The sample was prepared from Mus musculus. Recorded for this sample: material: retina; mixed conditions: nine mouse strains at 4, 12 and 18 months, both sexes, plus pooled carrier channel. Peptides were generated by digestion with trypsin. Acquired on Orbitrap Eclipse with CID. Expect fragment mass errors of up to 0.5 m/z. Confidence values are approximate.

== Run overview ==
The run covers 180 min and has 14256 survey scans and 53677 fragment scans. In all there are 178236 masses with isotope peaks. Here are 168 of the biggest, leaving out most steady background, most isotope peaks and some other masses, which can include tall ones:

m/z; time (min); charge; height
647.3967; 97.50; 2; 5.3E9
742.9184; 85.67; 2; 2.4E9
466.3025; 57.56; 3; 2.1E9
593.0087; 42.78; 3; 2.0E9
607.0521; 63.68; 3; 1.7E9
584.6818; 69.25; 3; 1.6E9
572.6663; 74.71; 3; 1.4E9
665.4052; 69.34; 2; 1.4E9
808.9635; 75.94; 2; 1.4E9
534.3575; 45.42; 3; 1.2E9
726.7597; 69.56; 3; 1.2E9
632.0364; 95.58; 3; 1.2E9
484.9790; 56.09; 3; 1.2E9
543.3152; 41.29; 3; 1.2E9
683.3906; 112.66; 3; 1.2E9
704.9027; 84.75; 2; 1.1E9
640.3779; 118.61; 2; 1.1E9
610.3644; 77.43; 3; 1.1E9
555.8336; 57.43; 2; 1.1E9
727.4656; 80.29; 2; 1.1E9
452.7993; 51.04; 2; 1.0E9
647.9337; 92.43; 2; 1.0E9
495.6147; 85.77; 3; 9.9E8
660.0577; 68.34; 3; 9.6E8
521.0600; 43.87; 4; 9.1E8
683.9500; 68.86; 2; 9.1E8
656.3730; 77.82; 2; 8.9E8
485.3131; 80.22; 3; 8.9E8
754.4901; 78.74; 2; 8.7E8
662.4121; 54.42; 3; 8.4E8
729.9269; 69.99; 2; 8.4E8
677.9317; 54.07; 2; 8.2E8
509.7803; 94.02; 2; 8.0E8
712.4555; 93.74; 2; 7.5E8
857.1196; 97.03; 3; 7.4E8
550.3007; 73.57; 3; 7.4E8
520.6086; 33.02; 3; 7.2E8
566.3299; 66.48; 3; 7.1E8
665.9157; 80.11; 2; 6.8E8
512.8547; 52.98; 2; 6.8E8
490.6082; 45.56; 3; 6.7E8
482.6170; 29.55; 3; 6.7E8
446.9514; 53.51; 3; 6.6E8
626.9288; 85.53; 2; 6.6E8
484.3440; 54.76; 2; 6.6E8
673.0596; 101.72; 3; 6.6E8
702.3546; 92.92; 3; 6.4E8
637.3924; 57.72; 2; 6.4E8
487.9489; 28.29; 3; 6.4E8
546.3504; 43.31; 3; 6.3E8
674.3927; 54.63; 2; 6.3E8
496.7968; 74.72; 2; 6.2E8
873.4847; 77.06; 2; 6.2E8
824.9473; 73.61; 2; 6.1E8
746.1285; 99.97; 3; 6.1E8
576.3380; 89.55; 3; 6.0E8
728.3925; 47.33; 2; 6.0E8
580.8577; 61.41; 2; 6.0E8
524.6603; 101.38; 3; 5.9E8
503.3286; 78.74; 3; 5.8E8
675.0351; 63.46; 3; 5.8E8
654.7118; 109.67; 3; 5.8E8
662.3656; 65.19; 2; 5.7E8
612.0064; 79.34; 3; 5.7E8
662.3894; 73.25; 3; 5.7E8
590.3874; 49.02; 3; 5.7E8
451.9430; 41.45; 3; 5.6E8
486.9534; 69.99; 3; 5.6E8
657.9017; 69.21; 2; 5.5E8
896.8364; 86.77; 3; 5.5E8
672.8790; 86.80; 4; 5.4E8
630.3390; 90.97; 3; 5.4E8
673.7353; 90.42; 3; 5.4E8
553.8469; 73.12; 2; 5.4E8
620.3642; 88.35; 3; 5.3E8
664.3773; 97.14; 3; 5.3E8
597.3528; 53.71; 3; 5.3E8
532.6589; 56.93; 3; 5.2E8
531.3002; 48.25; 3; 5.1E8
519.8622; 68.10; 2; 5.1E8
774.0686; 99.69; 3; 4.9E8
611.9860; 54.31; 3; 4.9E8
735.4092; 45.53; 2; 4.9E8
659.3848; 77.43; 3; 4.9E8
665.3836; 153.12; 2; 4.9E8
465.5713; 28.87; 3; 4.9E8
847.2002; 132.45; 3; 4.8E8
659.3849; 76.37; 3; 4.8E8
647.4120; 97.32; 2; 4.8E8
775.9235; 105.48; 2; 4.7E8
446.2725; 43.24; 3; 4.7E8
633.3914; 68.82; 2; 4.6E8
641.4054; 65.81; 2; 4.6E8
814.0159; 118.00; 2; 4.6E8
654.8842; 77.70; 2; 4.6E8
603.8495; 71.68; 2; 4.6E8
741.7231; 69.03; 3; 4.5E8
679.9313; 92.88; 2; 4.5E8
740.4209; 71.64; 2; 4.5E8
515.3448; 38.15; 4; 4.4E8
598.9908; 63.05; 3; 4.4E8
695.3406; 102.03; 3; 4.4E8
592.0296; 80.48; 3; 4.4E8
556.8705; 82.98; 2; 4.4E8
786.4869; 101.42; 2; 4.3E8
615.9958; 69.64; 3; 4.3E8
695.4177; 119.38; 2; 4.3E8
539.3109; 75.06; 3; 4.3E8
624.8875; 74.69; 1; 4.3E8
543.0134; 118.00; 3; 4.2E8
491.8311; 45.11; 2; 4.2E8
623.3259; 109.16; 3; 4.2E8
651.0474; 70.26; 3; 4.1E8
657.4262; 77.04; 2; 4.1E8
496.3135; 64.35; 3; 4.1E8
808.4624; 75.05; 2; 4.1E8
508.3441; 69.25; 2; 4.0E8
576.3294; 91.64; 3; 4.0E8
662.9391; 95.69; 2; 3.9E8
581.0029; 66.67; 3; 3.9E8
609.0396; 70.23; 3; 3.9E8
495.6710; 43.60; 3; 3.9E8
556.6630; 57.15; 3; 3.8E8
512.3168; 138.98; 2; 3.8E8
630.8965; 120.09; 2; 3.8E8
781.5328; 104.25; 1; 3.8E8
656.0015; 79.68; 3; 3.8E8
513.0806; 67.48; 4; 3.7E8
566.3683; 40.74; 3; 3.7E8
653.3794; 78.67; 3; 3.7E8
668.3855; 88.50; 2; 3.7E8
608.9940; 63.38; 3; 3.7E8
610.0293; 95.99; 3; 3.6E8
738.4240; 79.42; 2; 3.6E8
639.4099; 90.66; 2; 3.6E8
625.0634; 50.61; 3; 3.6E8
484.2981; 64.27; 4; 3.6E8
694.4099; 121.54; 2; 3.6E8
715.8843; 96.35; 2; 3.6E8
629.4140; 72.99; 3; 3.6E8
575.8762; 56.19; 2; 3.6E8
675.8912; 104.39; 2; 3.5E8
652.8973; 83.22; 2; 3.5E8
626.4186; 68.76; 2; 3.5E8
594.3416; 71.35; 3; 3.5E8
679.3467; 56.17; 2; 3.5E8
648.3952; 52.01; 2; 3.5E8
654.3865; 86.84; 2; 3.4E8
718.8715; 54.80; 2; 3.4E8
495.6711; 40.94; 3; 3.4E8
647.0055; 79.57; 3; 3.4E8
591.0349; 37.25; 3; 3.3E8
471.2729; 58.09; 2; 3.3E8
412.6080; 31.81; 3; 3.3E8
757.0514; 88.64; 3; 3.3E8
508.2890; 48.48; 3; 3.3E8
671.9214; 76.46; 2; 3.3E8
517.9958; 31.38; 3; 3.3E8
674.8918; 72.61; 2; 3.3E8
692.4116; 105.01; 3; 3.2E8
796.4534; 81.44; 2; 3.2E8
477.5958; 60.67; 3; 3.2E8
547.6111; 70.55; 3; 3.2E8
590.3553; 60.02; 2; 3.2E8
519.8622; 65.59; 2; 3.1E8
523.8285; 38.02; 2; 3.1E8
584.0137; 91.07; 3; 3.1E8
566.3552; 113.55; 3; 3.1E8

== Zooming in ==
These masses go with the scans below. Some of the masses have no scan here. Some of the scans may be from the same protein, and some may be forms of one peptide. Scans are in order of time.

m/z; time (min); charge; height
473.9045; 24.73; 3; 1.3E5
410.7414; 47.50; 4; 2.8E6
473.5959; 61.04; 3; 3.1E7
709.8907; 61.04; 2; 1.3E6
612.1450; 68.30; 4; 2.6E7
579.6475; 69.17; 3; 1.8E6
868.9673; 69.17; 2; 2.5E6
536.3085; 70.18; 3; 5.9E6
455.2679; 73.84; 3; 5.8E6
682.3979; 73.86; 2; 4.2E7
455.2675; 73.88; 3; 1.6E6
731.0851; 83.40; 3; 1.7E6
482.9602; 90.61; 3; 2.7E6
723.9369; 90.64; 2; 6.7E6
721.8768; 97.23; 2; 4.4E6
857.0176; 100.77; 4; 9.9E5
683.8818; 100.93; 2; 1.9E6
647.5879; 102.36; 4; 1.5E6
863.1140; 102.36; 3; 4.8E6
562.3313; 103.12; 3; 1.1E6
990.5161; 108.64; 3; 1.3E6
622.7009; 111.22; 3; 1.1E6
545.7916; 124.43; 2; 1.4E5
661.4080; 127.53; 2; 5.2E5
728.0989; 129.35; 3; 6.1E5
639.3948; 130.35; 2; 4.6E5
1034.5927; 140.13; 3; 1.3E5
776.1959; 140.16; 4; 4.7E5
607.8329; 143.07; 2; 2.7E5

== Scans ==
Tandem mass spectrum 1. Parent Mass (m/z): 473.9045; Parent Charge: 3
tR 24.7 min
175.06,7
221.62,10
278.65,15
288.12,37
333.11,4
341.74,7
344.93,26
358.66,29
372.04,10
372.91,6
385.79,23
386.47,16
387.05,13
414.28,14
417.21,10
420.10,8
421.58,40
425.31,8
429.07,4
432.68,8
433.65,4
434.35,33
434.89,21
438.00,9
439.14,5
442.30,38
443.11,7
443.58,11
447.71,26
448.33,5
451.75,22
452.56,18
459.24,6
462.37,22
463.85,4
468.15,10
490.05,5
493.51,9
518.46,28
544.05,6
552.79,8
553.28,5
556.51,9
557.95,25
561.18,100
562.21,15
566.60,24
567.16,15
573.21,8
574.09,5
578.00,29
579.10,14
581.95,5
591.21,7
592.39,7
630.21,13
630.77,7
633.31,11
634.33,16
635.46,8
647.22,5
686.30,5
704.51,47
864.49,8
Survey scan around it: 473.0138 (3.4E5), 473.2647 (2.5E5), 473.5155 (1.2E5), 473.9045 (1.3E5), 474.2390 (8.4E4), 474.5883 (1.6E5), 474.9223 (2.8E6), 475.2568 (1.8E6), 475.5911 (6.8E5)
Likeliest peptide: [+304.2071]-HNC[+57.0215]GETELR
Est. probability: 99%
Alternative assignments: n/a
From: DAZ-associated protein 1 (Dazap1, Q9JII5)
Identified fragments:
175.06,y1
288.12,y2
417.21,y3
518.46,y4
647.22,y5
704.51,y6
864.49,y7
432.68,y7(2+)
490.05,y8(2+)
442.30,b1
221.62,b1(2+)
556.51,b2
278.65,b2(2+)
358.66,b3(2+)
451.75,b5(2+)
567.16,b7(2+)
493.51,b6-H2O(2+)
557.95,b7-H2O(2+)
414.28,a1
468.15,precursor-H2O(3+)
443.11,b1 iso1

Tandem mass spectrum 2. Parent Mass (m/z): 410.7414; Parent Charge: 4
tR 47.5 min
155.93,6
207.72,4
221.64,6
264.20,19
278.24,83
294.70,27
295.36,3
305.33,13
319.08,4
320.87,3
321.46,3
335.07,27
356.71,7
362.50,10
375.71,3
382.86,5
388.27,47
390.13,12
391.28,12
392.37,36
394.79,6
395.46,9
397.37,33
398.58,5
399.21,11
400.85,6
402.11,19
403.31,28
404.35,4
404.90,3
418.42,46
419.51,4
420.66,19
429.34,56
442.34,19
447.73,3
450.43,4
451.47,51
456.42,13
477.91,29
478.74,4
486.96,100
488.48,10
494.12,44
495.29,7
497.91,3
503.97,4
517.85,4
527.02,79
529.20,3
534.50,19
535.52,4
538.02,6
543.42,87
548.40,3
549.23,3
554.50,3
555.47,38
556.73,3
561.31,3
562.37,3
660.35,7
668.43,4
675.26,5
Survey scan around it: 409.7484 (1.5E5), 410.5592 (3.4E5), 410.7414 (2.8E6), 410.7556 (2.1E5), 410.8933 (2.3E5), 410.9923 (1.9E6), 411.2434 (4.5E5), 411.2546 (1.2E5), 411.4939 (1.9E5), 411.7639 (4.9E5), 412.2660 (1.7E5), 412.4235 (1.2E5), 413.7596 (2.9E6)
Likeliest peptide: [+304.2071]-LHIDGPDHK[+304.2071]
Est. probability: 99%
Alternative assignments: n/a
From: Beta-crystallin B3 (Crybb3, Q9JJU9)
Identified fragments:
451.47,y1
294.70,y2(2+)
400.85,y4(2+)
429.34,y5(2+)
486.96,y6(2+)
543.42,y7(2+)
418.42,b1
555.47,b2
278.24,b2(2+)
668.43,b3
335.07,b3(2+)
392.37,b4(2+)
527.02,b7(2+)
397.37,b8(3+)
477.91,y6-H2O(2+)
534.50,y7-H2O(2+)
419.51,b1 iso1

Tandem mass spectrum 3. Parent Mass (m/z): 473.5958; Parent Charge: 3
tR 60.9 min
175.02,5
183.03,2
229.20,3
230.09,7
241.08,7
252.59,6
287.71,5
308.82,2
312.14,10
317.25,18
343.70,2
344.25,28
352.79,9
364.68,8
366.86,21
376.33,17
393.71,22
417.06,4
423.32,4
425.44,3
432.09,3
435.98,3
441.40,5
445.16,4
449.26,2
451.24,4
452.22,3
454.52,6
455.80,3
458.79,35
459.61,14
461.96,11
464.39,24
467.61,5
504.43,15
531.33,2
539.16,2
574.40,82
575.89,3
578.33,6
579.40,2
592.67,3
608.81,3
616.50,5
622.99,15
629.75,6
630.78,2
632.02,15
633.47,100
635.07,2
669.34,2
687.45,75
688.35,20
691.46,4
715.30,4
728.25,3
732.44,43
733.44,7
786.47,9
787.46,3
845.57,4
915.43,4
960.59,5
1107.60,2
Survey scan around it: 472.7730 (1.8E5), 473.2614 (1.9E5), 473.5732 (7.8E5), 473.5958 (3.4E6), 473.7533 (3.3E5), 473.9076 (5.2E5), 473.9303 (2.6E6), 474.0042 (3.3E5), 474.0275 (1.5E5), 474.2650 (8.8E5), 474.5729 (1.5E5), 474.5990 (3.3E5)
Likeliest peptide: [+304.2071]-AQEVLDFHR
Est. probability: 99%
Alternative assignments: n/a
From: Retinol-binding protein 3 (Rbp3, P49194)
Identified fragments:
312.14,y2
574.40,y4
287.71,y4(2+)
687.45,y5
344.25,y5(2+)
786.47,y6
393.71,y6(2+)
376.33,b1
504.43,b2
633.47,b3
317.25,b3(2+)
732.44,b4
366.86,b4(2+)
845.57,b5
423.32,b5(2+)
960.59,b6
1107.60,b7
622.99,b8(2+)
441.40,y3-H2O
616.50,b3-NH3
688.35,y5 iso1
733.44,b4 iso1
787.46,y6 iso1

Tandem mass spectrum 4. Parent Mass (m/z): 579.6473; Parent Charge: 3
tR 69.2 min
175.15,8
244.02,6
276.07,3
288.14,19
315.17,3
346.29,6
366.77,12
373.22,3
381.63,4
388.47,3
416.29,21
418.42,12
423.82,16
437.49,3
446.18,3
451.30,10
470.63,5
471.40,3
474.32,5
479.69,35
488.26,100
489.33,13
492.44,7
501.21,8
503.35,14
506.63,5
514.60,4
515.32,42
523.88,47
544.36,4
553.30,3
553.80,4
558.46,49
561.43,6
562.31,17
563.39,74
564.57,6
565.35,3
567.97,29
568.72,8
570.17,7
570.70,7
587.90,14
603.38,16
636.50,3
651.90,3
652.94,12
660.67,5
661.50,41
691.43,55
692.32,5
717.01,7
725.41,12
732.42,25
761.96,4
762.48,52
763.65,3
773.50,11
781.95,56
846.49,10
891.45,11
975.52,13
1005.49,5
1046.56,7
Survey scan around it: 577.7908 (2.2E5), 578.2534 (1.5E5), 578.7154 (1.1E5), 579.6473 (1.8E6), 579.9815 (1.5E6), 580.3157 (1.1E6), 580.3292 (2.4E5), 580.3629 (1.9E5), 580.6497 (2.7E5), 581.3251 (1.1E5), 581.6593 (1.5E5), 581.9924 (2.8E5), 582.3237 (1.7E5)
Likeliest peptide: [+304.2071]-IANENEAQFQIR
Est. probability: 99%
Alternative assignments: n/a
From: AP-1 complex subunit beta-1 (Ap1b1, O35643)
Identified fragments:
175.15,y1
288.14,y2
416.29,y3
563.39,y4
691.43,y5
346.29,y5(2+)
762.48,y6
891.45,y7
446.18,y7(2+)
1005.49,y8
503.35,y8(2+)
567.97,y9(2+)
418.42,b1
603.38,b3
732.42,b4
366.77,b4(2+)
846.49,b5
423.82,b5(2+)
975.52,b6
488.26,b6(2+)
1046.56,b7
523.88,b7(2+)
587.90,b8(2+)
661.50,b9(2+)
725.41,b10(2+)
781.95,b11(2+)
564.57,y4 iso1
692.32,y5 iso1
763.65,y6 iso1

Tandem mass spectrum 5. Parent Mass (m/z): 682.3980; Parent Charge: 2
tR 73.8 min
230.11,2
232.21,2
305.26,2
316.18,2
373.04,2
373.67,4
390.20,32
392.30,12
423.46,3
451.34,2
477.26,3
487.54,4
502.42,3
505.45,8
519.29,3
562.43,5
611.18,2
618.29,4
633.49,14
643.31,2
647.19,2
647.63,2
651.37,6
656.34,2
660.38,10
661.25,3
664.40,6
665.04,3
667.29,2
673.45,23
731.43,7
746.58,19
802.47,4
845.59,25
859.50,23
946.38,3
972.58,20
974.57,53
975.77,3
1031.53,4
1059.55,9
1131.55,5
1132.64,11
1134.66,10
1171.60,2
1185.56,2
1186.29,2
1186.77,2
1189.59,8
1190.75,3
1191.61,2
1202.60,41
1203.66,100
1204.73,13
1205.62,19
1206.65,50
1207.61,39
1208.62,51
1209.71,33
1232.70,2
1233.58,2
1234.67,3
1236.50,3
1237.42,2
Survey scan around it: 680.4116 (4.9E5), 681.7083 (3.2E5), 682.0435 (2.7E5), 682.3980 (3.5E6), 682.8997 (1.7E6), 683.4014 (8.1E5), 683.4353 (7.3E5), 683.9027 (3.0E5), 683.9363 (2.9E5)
Likeliest peptide: [+304.2071]-SLGALVEGTGR
Est. probability: 99%
Alternative assignments: n/a
From: Retinol-binding protein 3 (Rbp3, P49194)
Identified fragments:
232.21,y2
390.20,y4
519.29,y5
618.29,y6
731.43,y7
802.47,y8
859.50,y9
972.58,y10
392.30,b1
505.45,b2
562.43,b3
633.49,b4
746.58,b5
845.59,b6
974.57,b7
1031.53,b8
1132.64,b9
1189.59,b10
316.18,y3-NH3
1171.60,b10-H2O
673.45,precursor-H2O(2+)
1190.75,b10 iso1

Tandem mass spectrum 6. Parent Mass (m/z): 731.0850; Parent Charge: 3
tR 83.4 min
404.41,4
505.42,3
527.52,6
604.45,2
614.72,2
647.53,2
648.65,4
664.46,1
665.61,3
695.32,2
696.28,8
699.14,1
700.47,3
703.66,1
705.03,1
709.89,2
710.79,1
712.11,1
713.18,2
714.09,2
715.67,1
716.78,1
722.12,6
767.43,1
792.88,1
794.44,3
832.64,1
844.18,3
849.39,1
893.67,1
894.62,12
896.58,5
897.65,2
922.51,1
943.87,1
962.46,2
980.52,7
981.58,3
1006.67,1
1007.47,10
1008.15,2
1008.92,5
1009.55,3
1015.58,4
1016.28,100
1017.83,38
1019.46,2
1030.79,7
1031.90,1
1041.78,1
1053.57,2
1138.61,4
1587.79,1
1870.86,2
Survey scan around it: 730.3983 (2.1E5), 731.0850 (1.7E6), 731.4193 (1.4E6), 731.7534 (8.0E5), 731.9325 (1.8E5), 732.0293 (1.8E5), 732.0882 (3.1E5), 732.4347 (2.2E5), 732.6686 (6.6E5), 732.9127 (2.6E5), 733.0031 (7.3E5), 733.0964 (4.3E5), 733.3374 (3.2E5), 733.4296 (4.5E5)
Likeliest peptide: [+304.2071]-VTVYELENFQGK[+304.2071]R
Est. probability: 99%
Alternative assignments: n/a
From: Beta-crystallin B3 (Crybb3, Q9JJU9)
Identified fragments:
527.52,y6(2+)
648.65,y8(2+)
713.18,y9(2+)
794.44,y10(2+)
844.18,y11(2+)
894.62,y12(2+)
404.41,b1
505.42,b2
896.58,b5
1009.55,b6
1138.61,b7
700.47,b9(2+)
897.65,b5 iso1

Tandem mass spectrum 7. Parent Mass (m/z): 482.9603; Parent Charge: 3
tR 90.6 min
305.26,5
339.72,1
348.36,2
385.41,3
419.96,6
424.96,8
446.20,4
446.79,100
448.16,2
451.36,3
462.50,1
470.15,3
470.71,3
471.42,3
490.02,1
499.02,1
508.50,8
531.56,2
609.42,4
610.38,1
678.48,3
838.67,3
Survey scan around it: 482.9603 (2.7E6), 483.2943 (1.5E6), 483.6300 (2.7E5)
Likeliest peptide: [+304.2071]-LLFC[+57.0215]TGK[+304.2071]
Est. probability: 45%
Alternative assignments: [+304.2071]-LIFC[+57.0215]TGK[+304.2071] [45%]
Leucine and isoleucine cannot be told apart here.
From: 2-oxoglutarate dehydrogenase complex component E1 (Ogdh, Q60597)
Identified fragments, taking the likeliest candidate:
451.36,y1
508.50,y2
609.42,y3
305.26,y3(2+)
385.41,y4(2+)
678.48,b3
838.67,b4
419.96,b4(2+)
610.38,y3 iso1

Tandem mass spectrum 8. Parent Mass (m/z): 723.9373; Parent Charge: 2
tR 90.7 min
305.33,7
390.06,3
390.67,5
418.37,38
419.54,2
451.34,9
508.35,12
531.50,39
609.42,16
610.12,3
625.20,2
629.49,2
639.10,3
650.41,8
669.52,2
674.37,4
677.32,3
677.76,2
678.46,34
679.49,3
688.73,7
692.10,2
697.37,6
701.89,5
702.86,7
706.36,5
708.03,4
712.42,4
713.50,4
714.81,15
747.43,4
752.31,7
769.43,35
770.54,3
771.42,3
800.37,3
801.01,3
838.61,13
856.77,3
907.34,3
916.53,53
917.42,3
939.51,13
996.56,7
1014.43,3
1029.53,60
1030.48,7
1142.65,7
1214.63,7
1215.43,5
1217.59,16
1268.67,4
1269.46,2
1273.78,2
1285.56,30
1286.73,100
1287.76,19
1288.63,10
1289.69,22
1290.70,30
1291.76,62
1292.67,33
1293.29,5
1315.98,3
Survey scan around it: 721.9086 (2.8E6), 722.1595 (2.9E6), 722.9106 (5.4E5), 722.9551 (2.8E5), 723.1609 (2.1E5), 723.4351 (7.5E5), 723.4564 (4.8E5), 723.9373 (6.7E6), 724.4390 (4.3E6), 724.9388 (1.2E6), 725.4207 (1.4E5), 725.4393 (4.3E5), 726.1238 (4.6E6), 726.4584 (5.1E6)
Likeliest peptide: [+304.2071]-LLFC[+57.0215]TGK[+304.2071]
Est. probability: 50%
Alternative assignments: [+304.2071]-LIFC[+57.0215]TGK[+304.2071] [50%]
Leucine and isoleucine cannot be told apart here.
From: 2-oxoglutarate dehydrogenase complex component E1 (Ogdh, Q60597)
Identified fragments, taking the likeliest candidate:
451.34,y1
508.35,y2
609.42,y3
769.43,y4
916.53,y5
1029.53,y6
418.37,b1
531.50,b2
678.46,b3
838.61,b4
939.51,b5
996.56,b6
752.31,y4-NH3
650.41,a3
714.81,precursor-H2O(2+)
419.54,b1 iso1
679.49,b3 iso1
770.54,y4 iso1
917.42,y5 iso1
1030.48,y6 iso1

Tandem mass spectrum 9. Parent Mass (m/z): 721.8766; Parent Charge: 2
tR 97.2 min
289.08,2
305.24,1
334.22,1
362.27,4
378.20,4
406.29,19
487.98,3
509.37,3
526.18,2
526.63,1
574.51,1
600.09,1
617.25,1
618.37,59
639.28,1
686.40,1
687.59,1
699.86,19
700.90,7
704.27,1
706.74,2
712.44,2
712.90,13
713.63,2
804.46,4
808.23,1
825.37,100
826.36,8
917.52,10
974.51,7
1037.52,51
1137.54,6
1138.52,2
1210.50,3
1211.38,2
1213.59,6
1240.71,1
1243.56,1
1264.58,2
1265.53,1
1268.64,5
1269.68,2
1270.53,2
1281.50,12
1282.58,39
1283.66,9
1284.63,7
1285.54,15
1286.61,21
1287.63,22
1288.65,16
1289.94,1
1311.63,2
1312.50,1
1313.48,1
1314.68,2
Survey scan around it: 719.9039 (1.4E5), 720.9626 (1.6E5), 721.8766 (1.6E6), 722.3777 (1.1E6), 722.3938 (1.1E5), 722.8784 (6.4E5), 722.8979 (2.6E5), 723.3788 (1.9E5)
Likeliest peptide: [+304.2071]-TPDWLGYMR
Est. probability: 99%
Alternative assignments: n/a
From: Phosphofurin acidic cluster sorting protein 1 (Pacs1, Q8K212) (or a close relative)
Identified fragments:
825.37,y6
1037.52,y8
406.29,b1
618.37,b3
804.46,b4
917.52,b5
974.51,b6
1137.54,b7
1268.64,b8
289.08,y2-NH3
509.37,y4-NH3
378.20,a1
712.90,precursor-H2O(2+)
826.36,y6 iso1
1138.52,b7 iso1
1269.68,b8 iso1

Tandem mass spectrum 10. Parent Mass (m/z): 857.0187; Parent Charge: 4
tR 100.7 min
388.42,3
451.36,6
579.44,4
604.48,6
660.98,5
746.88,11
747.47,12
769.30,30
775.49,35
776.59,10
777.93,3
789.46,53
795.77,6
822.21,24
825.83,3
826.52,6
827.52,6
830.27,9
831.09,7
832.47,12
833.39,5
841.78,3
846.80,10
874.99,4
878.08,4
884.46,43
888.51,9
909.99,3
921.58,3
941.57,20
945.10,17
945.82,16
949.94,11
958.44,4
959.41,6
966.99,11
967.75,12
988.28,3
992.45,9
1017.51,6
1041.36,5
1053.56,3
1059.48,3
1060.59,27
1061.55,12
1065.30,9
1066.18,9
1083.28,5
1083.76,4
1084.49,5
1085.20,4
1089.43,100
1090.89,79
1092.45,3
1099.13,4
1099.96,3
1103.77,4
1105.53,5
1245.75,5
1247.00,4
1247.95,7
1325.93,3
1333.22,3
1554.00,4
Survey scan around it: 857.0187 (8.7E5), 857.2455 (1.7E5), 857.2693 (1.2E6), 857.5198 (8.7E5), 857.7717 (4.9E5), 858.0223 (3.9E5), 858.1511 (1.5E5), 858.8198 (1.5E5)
Likeliest peptide: [+304.2071]-ALDIDLDK[+304.2071]PLADSEK[+304.2071]LPVQK[+304.2071]
Est. probability: 99%
Alternative assignments: n/a
From: AP-3 complex subunit delta-1 (Ap3d1, O54774)
Identified fragments:
451.36,y1
579.44,y2
775.49,y4
388.42,y4(2+)
888.51,y5
660.98,y6(2+)
769.30,y8(2+)
826.52,y9(2+)
966.99,y12(2+)
789.46,y13(3+)
941.57,y17(3+)
604.48,b3
832.47,b5
1060.59,b7
746.88,b8(2+)
945.10,b12(2+)
846.80,b15(3+)
1325.93,b16(2+)
884.46,b16(3+)
949.94,b18(3+)
992.45,b19(3+)
776.59,y4 iso1
833.39,b5 iso1
1061.55,b7 iso1

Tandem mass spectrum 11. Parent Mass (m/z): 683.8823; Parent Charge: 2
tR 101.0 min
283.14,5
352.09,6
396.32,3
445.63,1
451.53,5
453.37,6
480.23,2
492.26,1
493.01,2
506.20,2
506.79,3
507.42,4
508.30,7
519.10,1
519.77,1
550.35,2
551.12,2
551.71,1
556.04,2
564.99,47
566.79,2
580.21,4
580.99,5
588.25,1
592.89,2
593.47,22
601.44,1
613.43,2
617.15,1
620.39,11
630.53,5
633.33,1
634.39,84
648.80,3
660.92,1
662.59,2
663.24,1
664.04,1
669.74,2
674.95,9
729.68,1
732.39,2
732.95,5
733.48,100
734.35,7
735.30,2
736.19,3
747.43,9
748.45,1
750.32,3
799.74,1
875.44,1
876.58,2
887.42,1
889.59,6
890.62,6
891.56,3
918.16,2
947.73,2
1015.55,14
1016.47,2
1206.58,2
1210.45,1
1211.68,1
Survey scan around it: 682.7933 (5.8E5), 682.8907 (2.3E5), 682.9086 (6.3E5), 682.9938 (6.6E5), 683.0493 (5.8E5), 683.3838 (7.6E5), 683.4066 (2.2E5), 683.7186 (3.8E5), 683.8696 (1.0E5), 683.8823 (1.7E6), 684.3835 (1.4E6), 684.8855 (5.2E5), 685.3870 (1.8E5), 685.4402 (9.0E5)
Likeliest peptide: [+304.2071]-TDVLPGQLGY
Est. probability: 70%
Alternative assignments: n/a
From: Retinol-binding protein 3 (Rbp3, P49194), if the peptide is right
Identified fragments:
352.09,y3
634.39,y6
747.43,y7
620.39,b3
733.48,b4
1015.55,b7
674.95,precursor-H2O(2+)
734.35,b4 iso1
748.45,y7 iso1
1016.47,b7 iso1

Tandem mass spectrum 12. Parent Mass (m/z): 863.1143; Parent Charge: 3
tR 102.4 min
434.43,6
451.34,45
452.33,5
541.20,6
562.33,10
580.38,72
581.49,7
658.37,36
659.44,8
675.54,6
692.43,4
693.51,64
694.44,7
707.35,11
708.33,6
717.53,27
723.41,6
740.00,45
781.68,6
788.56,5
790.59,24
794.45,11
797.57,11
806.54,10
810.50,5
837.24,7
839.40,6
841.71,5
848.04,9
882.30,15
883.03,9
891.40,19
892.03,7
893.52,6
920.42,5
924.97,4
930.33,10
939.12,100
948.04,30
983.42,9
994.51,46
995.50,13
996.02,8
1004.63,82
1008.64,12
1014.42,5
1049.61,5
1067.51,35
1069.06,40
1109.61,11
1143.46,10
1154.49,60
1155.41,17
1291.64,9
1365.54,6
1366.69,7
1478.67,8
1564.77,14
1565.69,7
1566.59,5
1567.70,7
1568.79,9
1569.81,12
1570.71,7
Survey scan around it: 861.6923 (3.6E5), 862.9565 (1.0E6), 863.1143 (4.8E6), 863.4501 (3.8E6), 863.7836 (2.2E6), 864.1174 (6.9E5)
Likeliest peptide: [+304.2071]-C[+57.0215]ELSAEC[+57.0215]PNLTDSLLEK[+304.2071]
Est. probability: 99%
Alternative assignments: n/a
From: Beta-crystallin B3 (Crybb3, Q9JJU9)
Identified fragments:
451.34,y1
580.38,y2
693.51,y3
806.54,y4
893.52,y5
1008.64,y6
1109.61,y7
717.53,y10(2+)
797.57,y11(2+)
707.35,b3
794.45,b4
994.51,b6
1154.49,b7
1365.54,b9
1478.67,b10
740.00,b10(2+)
790.59,b11(2+)
848.04,b12(2+)
891.40,b13(2+)
948.04,b14(2+)
1004.63,b15(2+)
1069.06,b16(2+)
562.33,y2-H2O
675.54,y3-H2O
939.12,b14-H2O(2+)
452.33,y1 iso1
581.49,y2 iso1
694.44,y3 iso1
708.33,b3 iso1
995.50,b6 iso1
1155.41,b7 iso1

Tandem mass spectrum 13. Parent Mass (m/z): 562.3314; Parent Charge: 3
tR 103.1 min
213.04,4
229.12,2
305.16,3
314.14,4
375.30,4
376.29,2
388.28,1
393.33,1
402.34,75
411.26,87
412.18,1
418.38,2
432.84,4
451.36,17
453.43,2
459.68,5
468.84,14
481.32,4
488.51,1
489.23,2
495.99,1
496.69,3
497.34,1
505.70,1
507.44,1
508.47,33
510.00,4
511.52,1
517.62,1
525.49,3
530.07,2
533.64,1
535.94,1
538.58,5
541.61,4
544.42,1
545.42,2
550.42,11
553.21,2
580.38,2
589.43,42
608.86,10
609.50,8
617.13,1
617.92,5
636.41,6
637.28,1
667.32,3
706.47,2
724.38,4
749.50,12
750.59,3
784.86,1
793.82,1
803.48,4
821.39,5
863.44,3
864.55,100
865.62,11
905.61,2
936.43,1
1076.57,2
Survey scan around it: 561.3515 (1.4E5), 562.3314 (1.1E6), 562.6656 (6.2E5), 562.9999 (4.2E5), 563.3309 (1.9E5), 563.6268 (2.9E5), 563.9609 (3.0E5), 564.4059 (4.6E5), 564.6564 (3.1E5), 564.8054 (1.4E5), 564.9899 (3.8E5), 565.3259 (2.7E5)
Likeliest peptide: [+304.2071]-LAFLDPDTGK[+304.2071]
Est. probability: 99%
Alternative assignments: n/a
From: PH-interacting protein (Phip, Q8VDD9)
Identified fragments:
451.36,y1
508.47,y2
609.50,y3
305.16,y3(2+)
724.38,y4
821.39,y5
411.26,y5(2+)
468.84,y6(2+)
525.49,y7(2+)
489.23,b2
636.41,b3
749.50,b4
864.55,b5
432.84,b5(2+)
481.32,b6(2+)
1076.57,b7
589.43,b8(2+)
617.92,b9(2+)
803.48,y5-H2O
402.34,y5-H2O(2+)
608.86,b9-H2O(2+)
637.28,b3 iso1
750.59,b4 iso1
865.62,b5 iso1

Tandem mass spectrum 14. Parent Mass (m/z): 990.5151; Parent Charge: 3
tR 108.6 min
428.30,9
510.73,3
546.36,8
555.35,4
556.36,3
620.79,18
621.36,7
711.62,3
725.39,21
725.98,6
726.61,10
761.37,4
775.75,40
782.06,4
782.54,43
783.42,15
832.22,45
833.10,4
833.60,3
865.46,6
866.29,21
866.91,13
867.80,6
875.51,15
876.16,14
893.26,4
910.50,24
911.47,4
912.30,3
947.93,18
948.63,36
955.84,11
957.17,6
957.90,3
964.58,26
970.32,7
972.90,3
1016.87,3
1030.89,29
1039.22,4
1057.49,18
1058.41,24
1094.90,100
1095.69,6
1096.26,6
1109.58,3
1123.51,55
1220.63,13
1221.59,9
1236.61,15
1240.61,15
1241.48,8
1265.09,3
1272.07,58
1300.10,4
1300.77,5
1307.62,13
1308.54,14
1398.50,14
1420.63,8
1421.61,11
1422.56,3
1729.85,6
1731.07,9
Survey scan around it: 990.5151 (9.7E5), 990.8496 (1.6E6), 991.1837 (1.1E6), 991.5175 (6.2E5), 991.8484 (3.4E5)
Likeliest peptide: [+304.2071]-HNPGGPSSAMPLVLSYFQGPEAGPVR
Est. probability: 99%
Alternative assignments: n/a
From: Retinol-binding protein 3 (Rbp3, P49194)
Identified fragments:
428.30,y4
725.39,y7
782.54,y8
910.50,y9
1057.49,y10
1220.63,y11
1307.62,y12
1420.63,y13
1729.85,y16
865.46,y16(2+)
1265.09,y25(2+)
556.36,b2
1109.58,b9
555.35,b9(2+)
1240.61,b10
620.79,b10(2+)
725.98,b12(2+)
775.75,b13(2+)
832.22,b14(2+)
875.51,b15(2+)
957.17,b16(2+)
1030.89,b17(2+)
1094.90,b18(2+)
1123.51,b19(2+)
1236.61,b21(2+)
1272.07,b22(2+)
1300.10,b23(2+)
1398.50,b25(2+)
947.93,b16-H2O(2+)
866.91,b15-NH3(2+) or b15-H2O(2+)
783.42,y8 iso1
911.47,y9 iso1
1221.59,y11 iso1
1241.48,b10 iso1

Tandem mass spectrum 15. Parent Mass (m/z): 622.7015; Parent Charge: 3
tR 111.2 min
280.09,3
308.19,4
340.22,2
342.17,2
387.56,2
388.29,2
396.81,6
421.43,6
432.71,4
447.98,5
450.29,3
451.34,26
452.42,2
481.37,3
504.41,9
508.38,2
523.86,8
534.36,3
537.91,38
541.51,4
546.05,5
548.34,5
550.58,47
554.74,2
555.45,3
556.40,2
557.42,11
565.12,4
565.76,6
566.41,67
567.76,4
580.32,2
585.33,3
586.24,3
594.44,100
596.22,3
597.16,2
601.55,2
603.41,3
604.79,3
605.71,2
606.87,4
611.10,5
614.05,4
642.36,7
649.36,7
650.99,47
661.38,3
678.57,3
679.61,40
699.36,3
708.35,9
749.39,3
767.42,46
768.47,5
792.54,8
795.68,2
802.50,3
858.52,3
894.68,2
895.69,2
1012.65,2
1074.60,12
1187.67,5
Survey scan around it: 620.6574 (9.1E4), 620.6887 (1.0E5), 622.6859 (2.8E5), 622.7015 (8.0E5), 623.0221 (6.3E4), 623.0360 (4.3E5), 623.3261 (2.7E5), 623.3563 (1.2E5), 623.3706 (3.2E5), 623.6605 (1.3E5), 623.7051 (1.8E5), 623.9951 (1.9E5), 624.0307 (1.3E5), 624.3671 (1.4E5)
Likeliest peptide: [+304.2071]-FDEAPPILLDK[+304.2071]
Est. probability: 99%
Alternative assignments: n/a
From: Retinol-binding protein 3 (Rbp3, P49194)
Identified fragments:
451.34,y1
566.41,y2
679.61,y3
792.54,y4
396.81,y4(2+)
550.58,y7(2+)
767.42,b4
432.71,b5(2+)
481.37,b6(2+)
1074.60,b7
537.91,b7(2+)
1187.67,b8
594.44,b8(2+)
548.34,y2-H2O
749.39,b4-H2O
708.35,b10(2+) or y10(2+)
768.47,b4 iso1

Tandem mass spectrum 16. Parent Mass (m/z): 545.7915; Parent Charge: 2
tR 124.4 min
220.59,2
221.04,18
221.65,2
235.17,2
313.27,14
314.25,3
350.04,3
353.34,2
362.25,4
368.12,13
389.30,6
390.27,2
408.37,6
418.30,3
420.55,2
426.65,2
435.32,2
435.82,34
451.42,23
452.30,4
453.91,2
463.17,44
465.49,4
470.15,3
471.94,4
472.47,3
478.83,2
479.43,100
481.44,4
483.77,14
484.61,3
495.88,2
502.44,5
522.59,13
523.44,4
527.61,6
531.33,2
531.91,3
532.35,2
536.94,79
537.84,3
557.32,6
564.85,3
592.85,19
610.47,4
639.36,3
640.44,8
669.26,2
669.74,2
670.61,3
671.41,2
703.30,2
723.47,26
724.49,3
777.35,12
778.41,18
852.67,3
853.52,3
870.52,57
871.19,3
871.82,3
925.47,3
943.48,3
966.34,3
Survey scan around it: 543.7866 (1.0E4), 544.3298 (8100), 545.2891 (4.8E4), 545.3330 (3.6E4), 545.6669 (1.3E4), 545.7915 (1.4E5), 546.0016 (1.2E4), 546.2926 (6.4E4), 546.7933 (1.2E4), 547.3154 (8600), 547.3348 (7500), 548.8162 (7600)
Likeliest peptide: unknown

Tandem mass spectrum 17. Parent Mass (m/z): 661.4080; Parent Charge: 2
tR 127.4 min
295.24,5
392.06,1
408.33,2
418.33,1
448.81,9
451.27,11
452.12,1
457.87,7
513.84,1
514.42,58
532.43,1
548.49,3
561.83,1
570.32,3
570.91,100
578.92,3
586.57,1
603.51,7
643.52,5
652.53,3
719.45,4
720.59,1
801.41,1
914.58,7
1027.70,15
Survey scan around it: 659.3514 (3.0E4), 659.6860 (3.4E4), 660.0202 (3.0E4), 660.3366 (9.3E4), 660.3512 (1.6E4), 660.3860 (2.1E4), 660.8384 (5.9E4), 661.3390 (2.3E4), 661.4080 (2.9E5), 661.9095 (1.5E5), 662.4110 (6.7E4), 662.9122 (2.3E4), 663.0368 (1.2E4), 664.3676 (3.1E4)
Likeliest peptide: [+304.2071]-IGQPTLLLY
Est. probability: 90%
Alternative assignments: n/a
From: Adenylate kinase isoenzyme 1 (Ak1, Q9R0Y5)
Identified fragments:
295.24,y2
408.33,y3
719.45,y6
418.33,b1
603.51,b3
914.58,b6
1027.70,b7
652.53,precursor-H2O(2+)
720.59,y6 iso1

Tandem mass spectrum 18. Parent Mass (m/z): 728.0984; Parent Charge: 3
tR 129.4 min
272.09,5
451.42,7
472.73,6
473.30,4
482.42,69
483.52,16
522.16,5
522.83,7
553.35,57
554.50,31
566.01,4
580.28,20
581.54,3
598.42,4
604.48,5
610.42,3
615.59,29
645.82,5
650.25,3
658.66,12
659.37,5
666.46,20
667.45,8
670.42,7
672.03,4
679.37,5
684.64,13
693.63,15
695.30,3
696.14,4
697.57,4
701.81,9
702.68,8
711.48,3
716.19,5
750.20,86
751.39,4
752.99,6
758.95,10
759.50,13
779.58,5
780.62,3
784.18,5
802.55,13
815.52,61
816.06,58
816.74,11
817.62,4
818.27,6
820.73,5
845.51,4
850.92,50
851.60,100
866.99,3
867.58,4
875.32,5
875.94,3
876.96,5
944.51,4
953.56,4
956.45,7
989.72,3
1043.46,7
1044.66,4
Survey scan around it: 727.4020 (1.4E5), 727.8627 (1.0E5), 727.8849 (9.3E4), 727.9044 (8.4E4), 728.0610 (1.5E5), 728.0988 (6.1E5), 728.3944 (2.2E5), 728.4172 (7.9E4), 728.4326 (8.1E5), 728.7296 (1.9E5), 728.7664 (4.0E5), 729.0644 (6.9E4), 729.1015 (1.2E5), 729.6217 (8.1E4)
Likeliest peptide: [+304.2071]-LGEIQVVDASSLLAPLPR
Est. probability: 99%
Alternative assignments: n/a
From: Cytosolic endo-beta-N-acetylglucosaminidase (Engase, Q8BX80)
Identified fragments:
272.09,y2
482.42,y4
553.35,y5
666.46,y6
779.58,y7
953.56,y9
604.48,b3
845.51,b5
944.51,b6
615.59,b9(2+)
658.66,b10(2+)
758.95,b12(2+)
815.52,b13(2+)
850.92,b14(2+)
693.63,b11-H2O(2+)
750.20,b12-H2O(2+)
483.52,y4 iso1
667.45,y6 iso1

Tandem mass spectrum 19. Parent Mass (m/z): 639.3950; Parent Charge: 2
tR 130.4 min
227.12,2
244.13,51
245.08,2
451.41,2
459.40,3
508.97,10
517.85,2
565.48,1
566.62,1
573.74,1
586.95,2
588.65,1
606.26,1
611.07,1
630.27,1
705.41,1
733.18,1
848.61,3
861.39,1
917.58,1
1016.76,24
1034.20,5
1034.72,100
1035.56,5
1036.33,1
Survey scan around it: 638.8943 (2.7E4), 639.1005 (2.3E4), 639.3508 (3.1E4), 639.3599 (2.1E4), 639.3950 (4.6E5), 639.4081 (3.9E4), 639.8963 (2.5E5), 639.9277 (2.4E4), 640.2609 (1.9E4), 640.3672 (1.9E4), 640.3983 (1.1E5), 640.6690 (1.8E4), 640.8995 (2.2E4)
Likeliest peptide: [+304.2071]-AVLLFSVPQ
Est. probability: 90%
Alternative assignments: n/a
From: Cytosolic endo-beta-N-acetylglucosaminidase (Engase, Q8BX80)
Identified fragments:
244.13,y2
848.61,b5
1034.72,b7
917.58,b6-H2O
1016.76,b7-H2O
1035.56,b7 iso1

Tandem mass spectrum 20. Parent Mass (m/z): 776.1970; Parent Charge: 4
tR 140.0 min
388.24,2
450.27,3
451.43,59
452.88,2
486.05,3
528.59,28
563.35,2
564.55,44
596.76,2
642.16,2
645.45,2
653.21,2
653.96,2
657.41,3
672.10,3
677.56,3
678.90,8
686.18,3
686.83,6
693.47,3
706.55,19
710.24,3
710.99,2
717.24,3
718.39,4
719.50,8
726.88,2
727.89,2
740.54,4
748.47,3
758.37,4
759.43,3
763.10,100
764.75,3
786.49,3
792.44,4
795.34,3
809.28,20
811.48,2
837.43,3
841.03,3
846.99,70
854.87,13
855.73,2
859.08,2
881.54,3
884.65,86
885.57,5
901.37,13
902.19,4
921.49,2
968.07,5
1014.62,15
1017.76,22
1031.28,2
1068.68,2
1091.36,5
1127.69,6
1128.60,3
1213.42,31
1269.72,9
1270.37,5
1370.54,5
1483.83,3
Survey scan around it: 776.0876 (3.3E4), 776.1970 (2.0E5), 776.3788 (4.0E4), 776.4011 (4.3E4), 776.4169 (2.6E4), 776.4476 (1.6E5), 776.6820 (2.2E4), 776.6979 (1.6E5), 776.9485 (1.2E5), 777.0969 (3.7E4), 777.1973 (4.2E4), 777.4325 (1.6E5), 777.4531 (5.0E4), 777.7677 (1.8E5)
Likeliest peptide: [+304.2071]-DRIPGIVPMQIPSPEVFEDLIK[+304.2071]
Est. probability: 99%
Alternative assignments: n/a
From: Retinol-binding protein 3 (Rbp3, P49194)
Identified fragments:
451.43,y1
564.55,y2
677.56,y3
792.44,y4
921.49,y5
1068.68,y6
786.49,b4
528.59,b7(2+)
706.55,b10(2+)
763.10,b11(2+)
811.48,b12(2+)
854.87,b13(2+)
968.07,b15(2+)
1017.76,b16(2+)
1091.36,b17(2+)
1213.42,b19(2+)
1269.72,b20(2+)
901.37,y13-H2O(2+) or y13-NH3(2+)

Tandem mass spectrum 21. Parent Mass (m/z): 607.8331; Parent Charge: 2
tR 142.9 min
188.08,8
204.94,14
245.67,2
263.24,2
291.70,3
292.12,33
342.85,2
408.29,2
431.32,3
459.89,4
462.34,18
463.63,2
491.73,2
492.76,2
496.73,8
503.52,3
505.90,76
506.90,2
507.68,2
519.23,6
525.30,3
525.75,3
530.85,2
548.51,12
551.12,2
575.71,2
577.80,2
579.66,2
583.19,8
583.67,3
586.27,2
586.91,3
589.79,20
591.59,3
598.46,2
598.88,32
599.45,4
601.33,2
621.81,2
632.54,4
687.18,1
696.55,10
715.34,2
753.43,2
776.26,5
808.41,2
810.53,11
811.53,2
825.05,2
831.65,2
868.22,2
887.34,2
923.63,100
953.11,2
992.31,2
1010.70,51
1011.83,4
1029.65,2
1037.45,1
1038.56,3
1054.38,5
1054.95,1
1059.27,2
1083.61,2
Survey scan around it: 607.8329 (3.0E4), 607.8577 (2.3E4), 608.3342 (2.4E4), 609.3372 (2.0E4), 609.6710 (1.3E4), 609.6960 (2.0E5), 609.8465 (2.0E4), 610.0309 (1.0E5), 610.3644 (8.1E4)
Likeliest peptide: [+304.2071]-MFIGGLSW
Est. probability: 99%
Alternative assignments: n/a
From: Heterogeneous nuclear ribonucleoprotein D0 (Hnrnpd, Q60668) (or a close relative)
Identified fragments:
204.94,y1
292.12,y2
462.34,y4
519.23,y5
632.54,y6
583.19,b2
696.55,b3
753.43,b4
810.53,b5
923.63,b6
1010.70,b7
188.08,y1-NH3
408.29,a1
598.88,precursor-H2O(2+)
811.53,b5 iso1
1011.83,b7 iso1

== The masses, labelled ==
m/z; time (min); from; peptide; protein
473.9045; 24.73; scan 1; [+304.2071]-HNC[+57.0215]GETELR; Dazap1
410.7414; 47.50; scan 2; [+304.2071]-LHIDGPDHK[+304.2071]; Crybb3
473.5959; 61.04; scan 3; [+304.2071]-AQEVLDFHR; Rbp3
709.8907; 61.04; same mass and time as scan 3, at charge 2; [+304.2071]-AQEVLDFHR; Rbp3
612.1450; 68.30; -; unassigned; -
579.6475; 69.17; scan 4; [+304.2071]-IANENEAQFQIR; Ap1b1
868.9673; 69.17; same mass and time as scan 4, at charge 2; [+304.2071]-IANENEAQFQIR; Ap1b1
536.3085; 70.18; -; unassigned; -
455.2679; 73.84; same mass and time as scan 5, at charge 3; [+304.2071]-SLGALVEGTGR; Rbp3
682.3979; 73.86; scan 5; [+304.2071]-SLGALVEGTGR; Rbp3
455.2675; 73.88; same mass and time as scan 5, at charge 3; [+304.2071]-SLGALVEGTGR; Rbp3
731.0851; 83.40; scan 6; [+304.2071]-VTVYELENFQGK[+304.2071]R; Crybb3
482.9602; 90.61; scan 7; [+304.2071]-LLFC[+57.0215]TGK[+304.2071] (I or L uncertain); Ogdh
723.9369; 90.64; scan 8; [+304.2071]-LLFC[+57.0215]TGK[+304.2071] (I or L uncertain); Ogdh
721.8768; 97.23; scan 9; [+304.2071]-TPDWLGYMR; Pacs1 (or a close relative)
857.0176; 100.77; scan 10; [+304.2071]-ALDIDLDK[+304.2071]PLADSEK[+304.2071]LPVQK[+304.2071]; Ap3d1
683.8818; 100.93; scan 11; [+304.2071]-TDVLPGQLGY (uncertain); Rbp3, if the peptide is right
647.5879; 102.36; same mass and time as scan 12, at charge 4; [+304.2071]-C[+57.0215]ELSAEC[+57.0215]PNLTDSLLEK[+304.2071]; Crybb3
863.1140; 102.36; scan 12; [+304.2071]-C[+57.0215]ELSAEC[+57.0215]PNLTDSLLEK[+304.2071]; Crybb3
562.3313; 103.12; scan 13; [+304.2071]-LAFLDPDTGK[+304.2071]; Phip
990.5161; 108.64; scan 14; [+304.2071]-HNPGGPSSAMPLVLSYFQGPEAGPVR; Rbp3
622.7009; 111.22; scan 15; [+304.2071]-FDEAPPILLDK[+304.2071]; Rbp3
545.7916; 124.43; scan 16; unassigned; -
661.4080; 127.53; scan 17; [+304.2071]-IGQPTLLLY; Ak1
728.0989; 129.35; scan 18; [+304.2071]-LGEIQVVDASSLLAPLPR; Engase
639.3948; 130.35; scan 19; [+304.2071]-AVLLFSVPQ; Engase
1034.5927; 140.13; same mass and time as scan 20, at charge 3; [+304.2071]-DRIPGIVPMQIPSPEVFEDLIK[+304.2071]; Rbp3
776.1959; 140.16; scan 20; [+304.2071]-DRIPGIVPMQIPSPEVFEDLIK[+304.2071]; Rbp3
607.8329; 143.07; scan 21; [+304.2071]-MFIGGLSW; Hnrnpd (or a close relative)

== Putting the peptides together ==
- Scans 2, 6 and 12: 3 peptides of Beta-crystallin B3 (Crybb3, Q9JJU9). These scans cover residues 26-55 and 107-115 of its 211 residues.
- Scans 3, 5, 14, 15 and 20: 5 peptides of Retinol-binding protein 3 (Rbp3, P49194). These scans cover residues 478-503, 624-643, 1007-1028 and 1098-1108 of its 1234 residues. Scan 11 may belong here too.
- Scans 18 and 19: 2 peptides of Cytosolic endo-beta-N-acetylglucosaminidase (Engase, Q8BX80). These scans cover residues 592-609 and 726-734 of its 734 residues.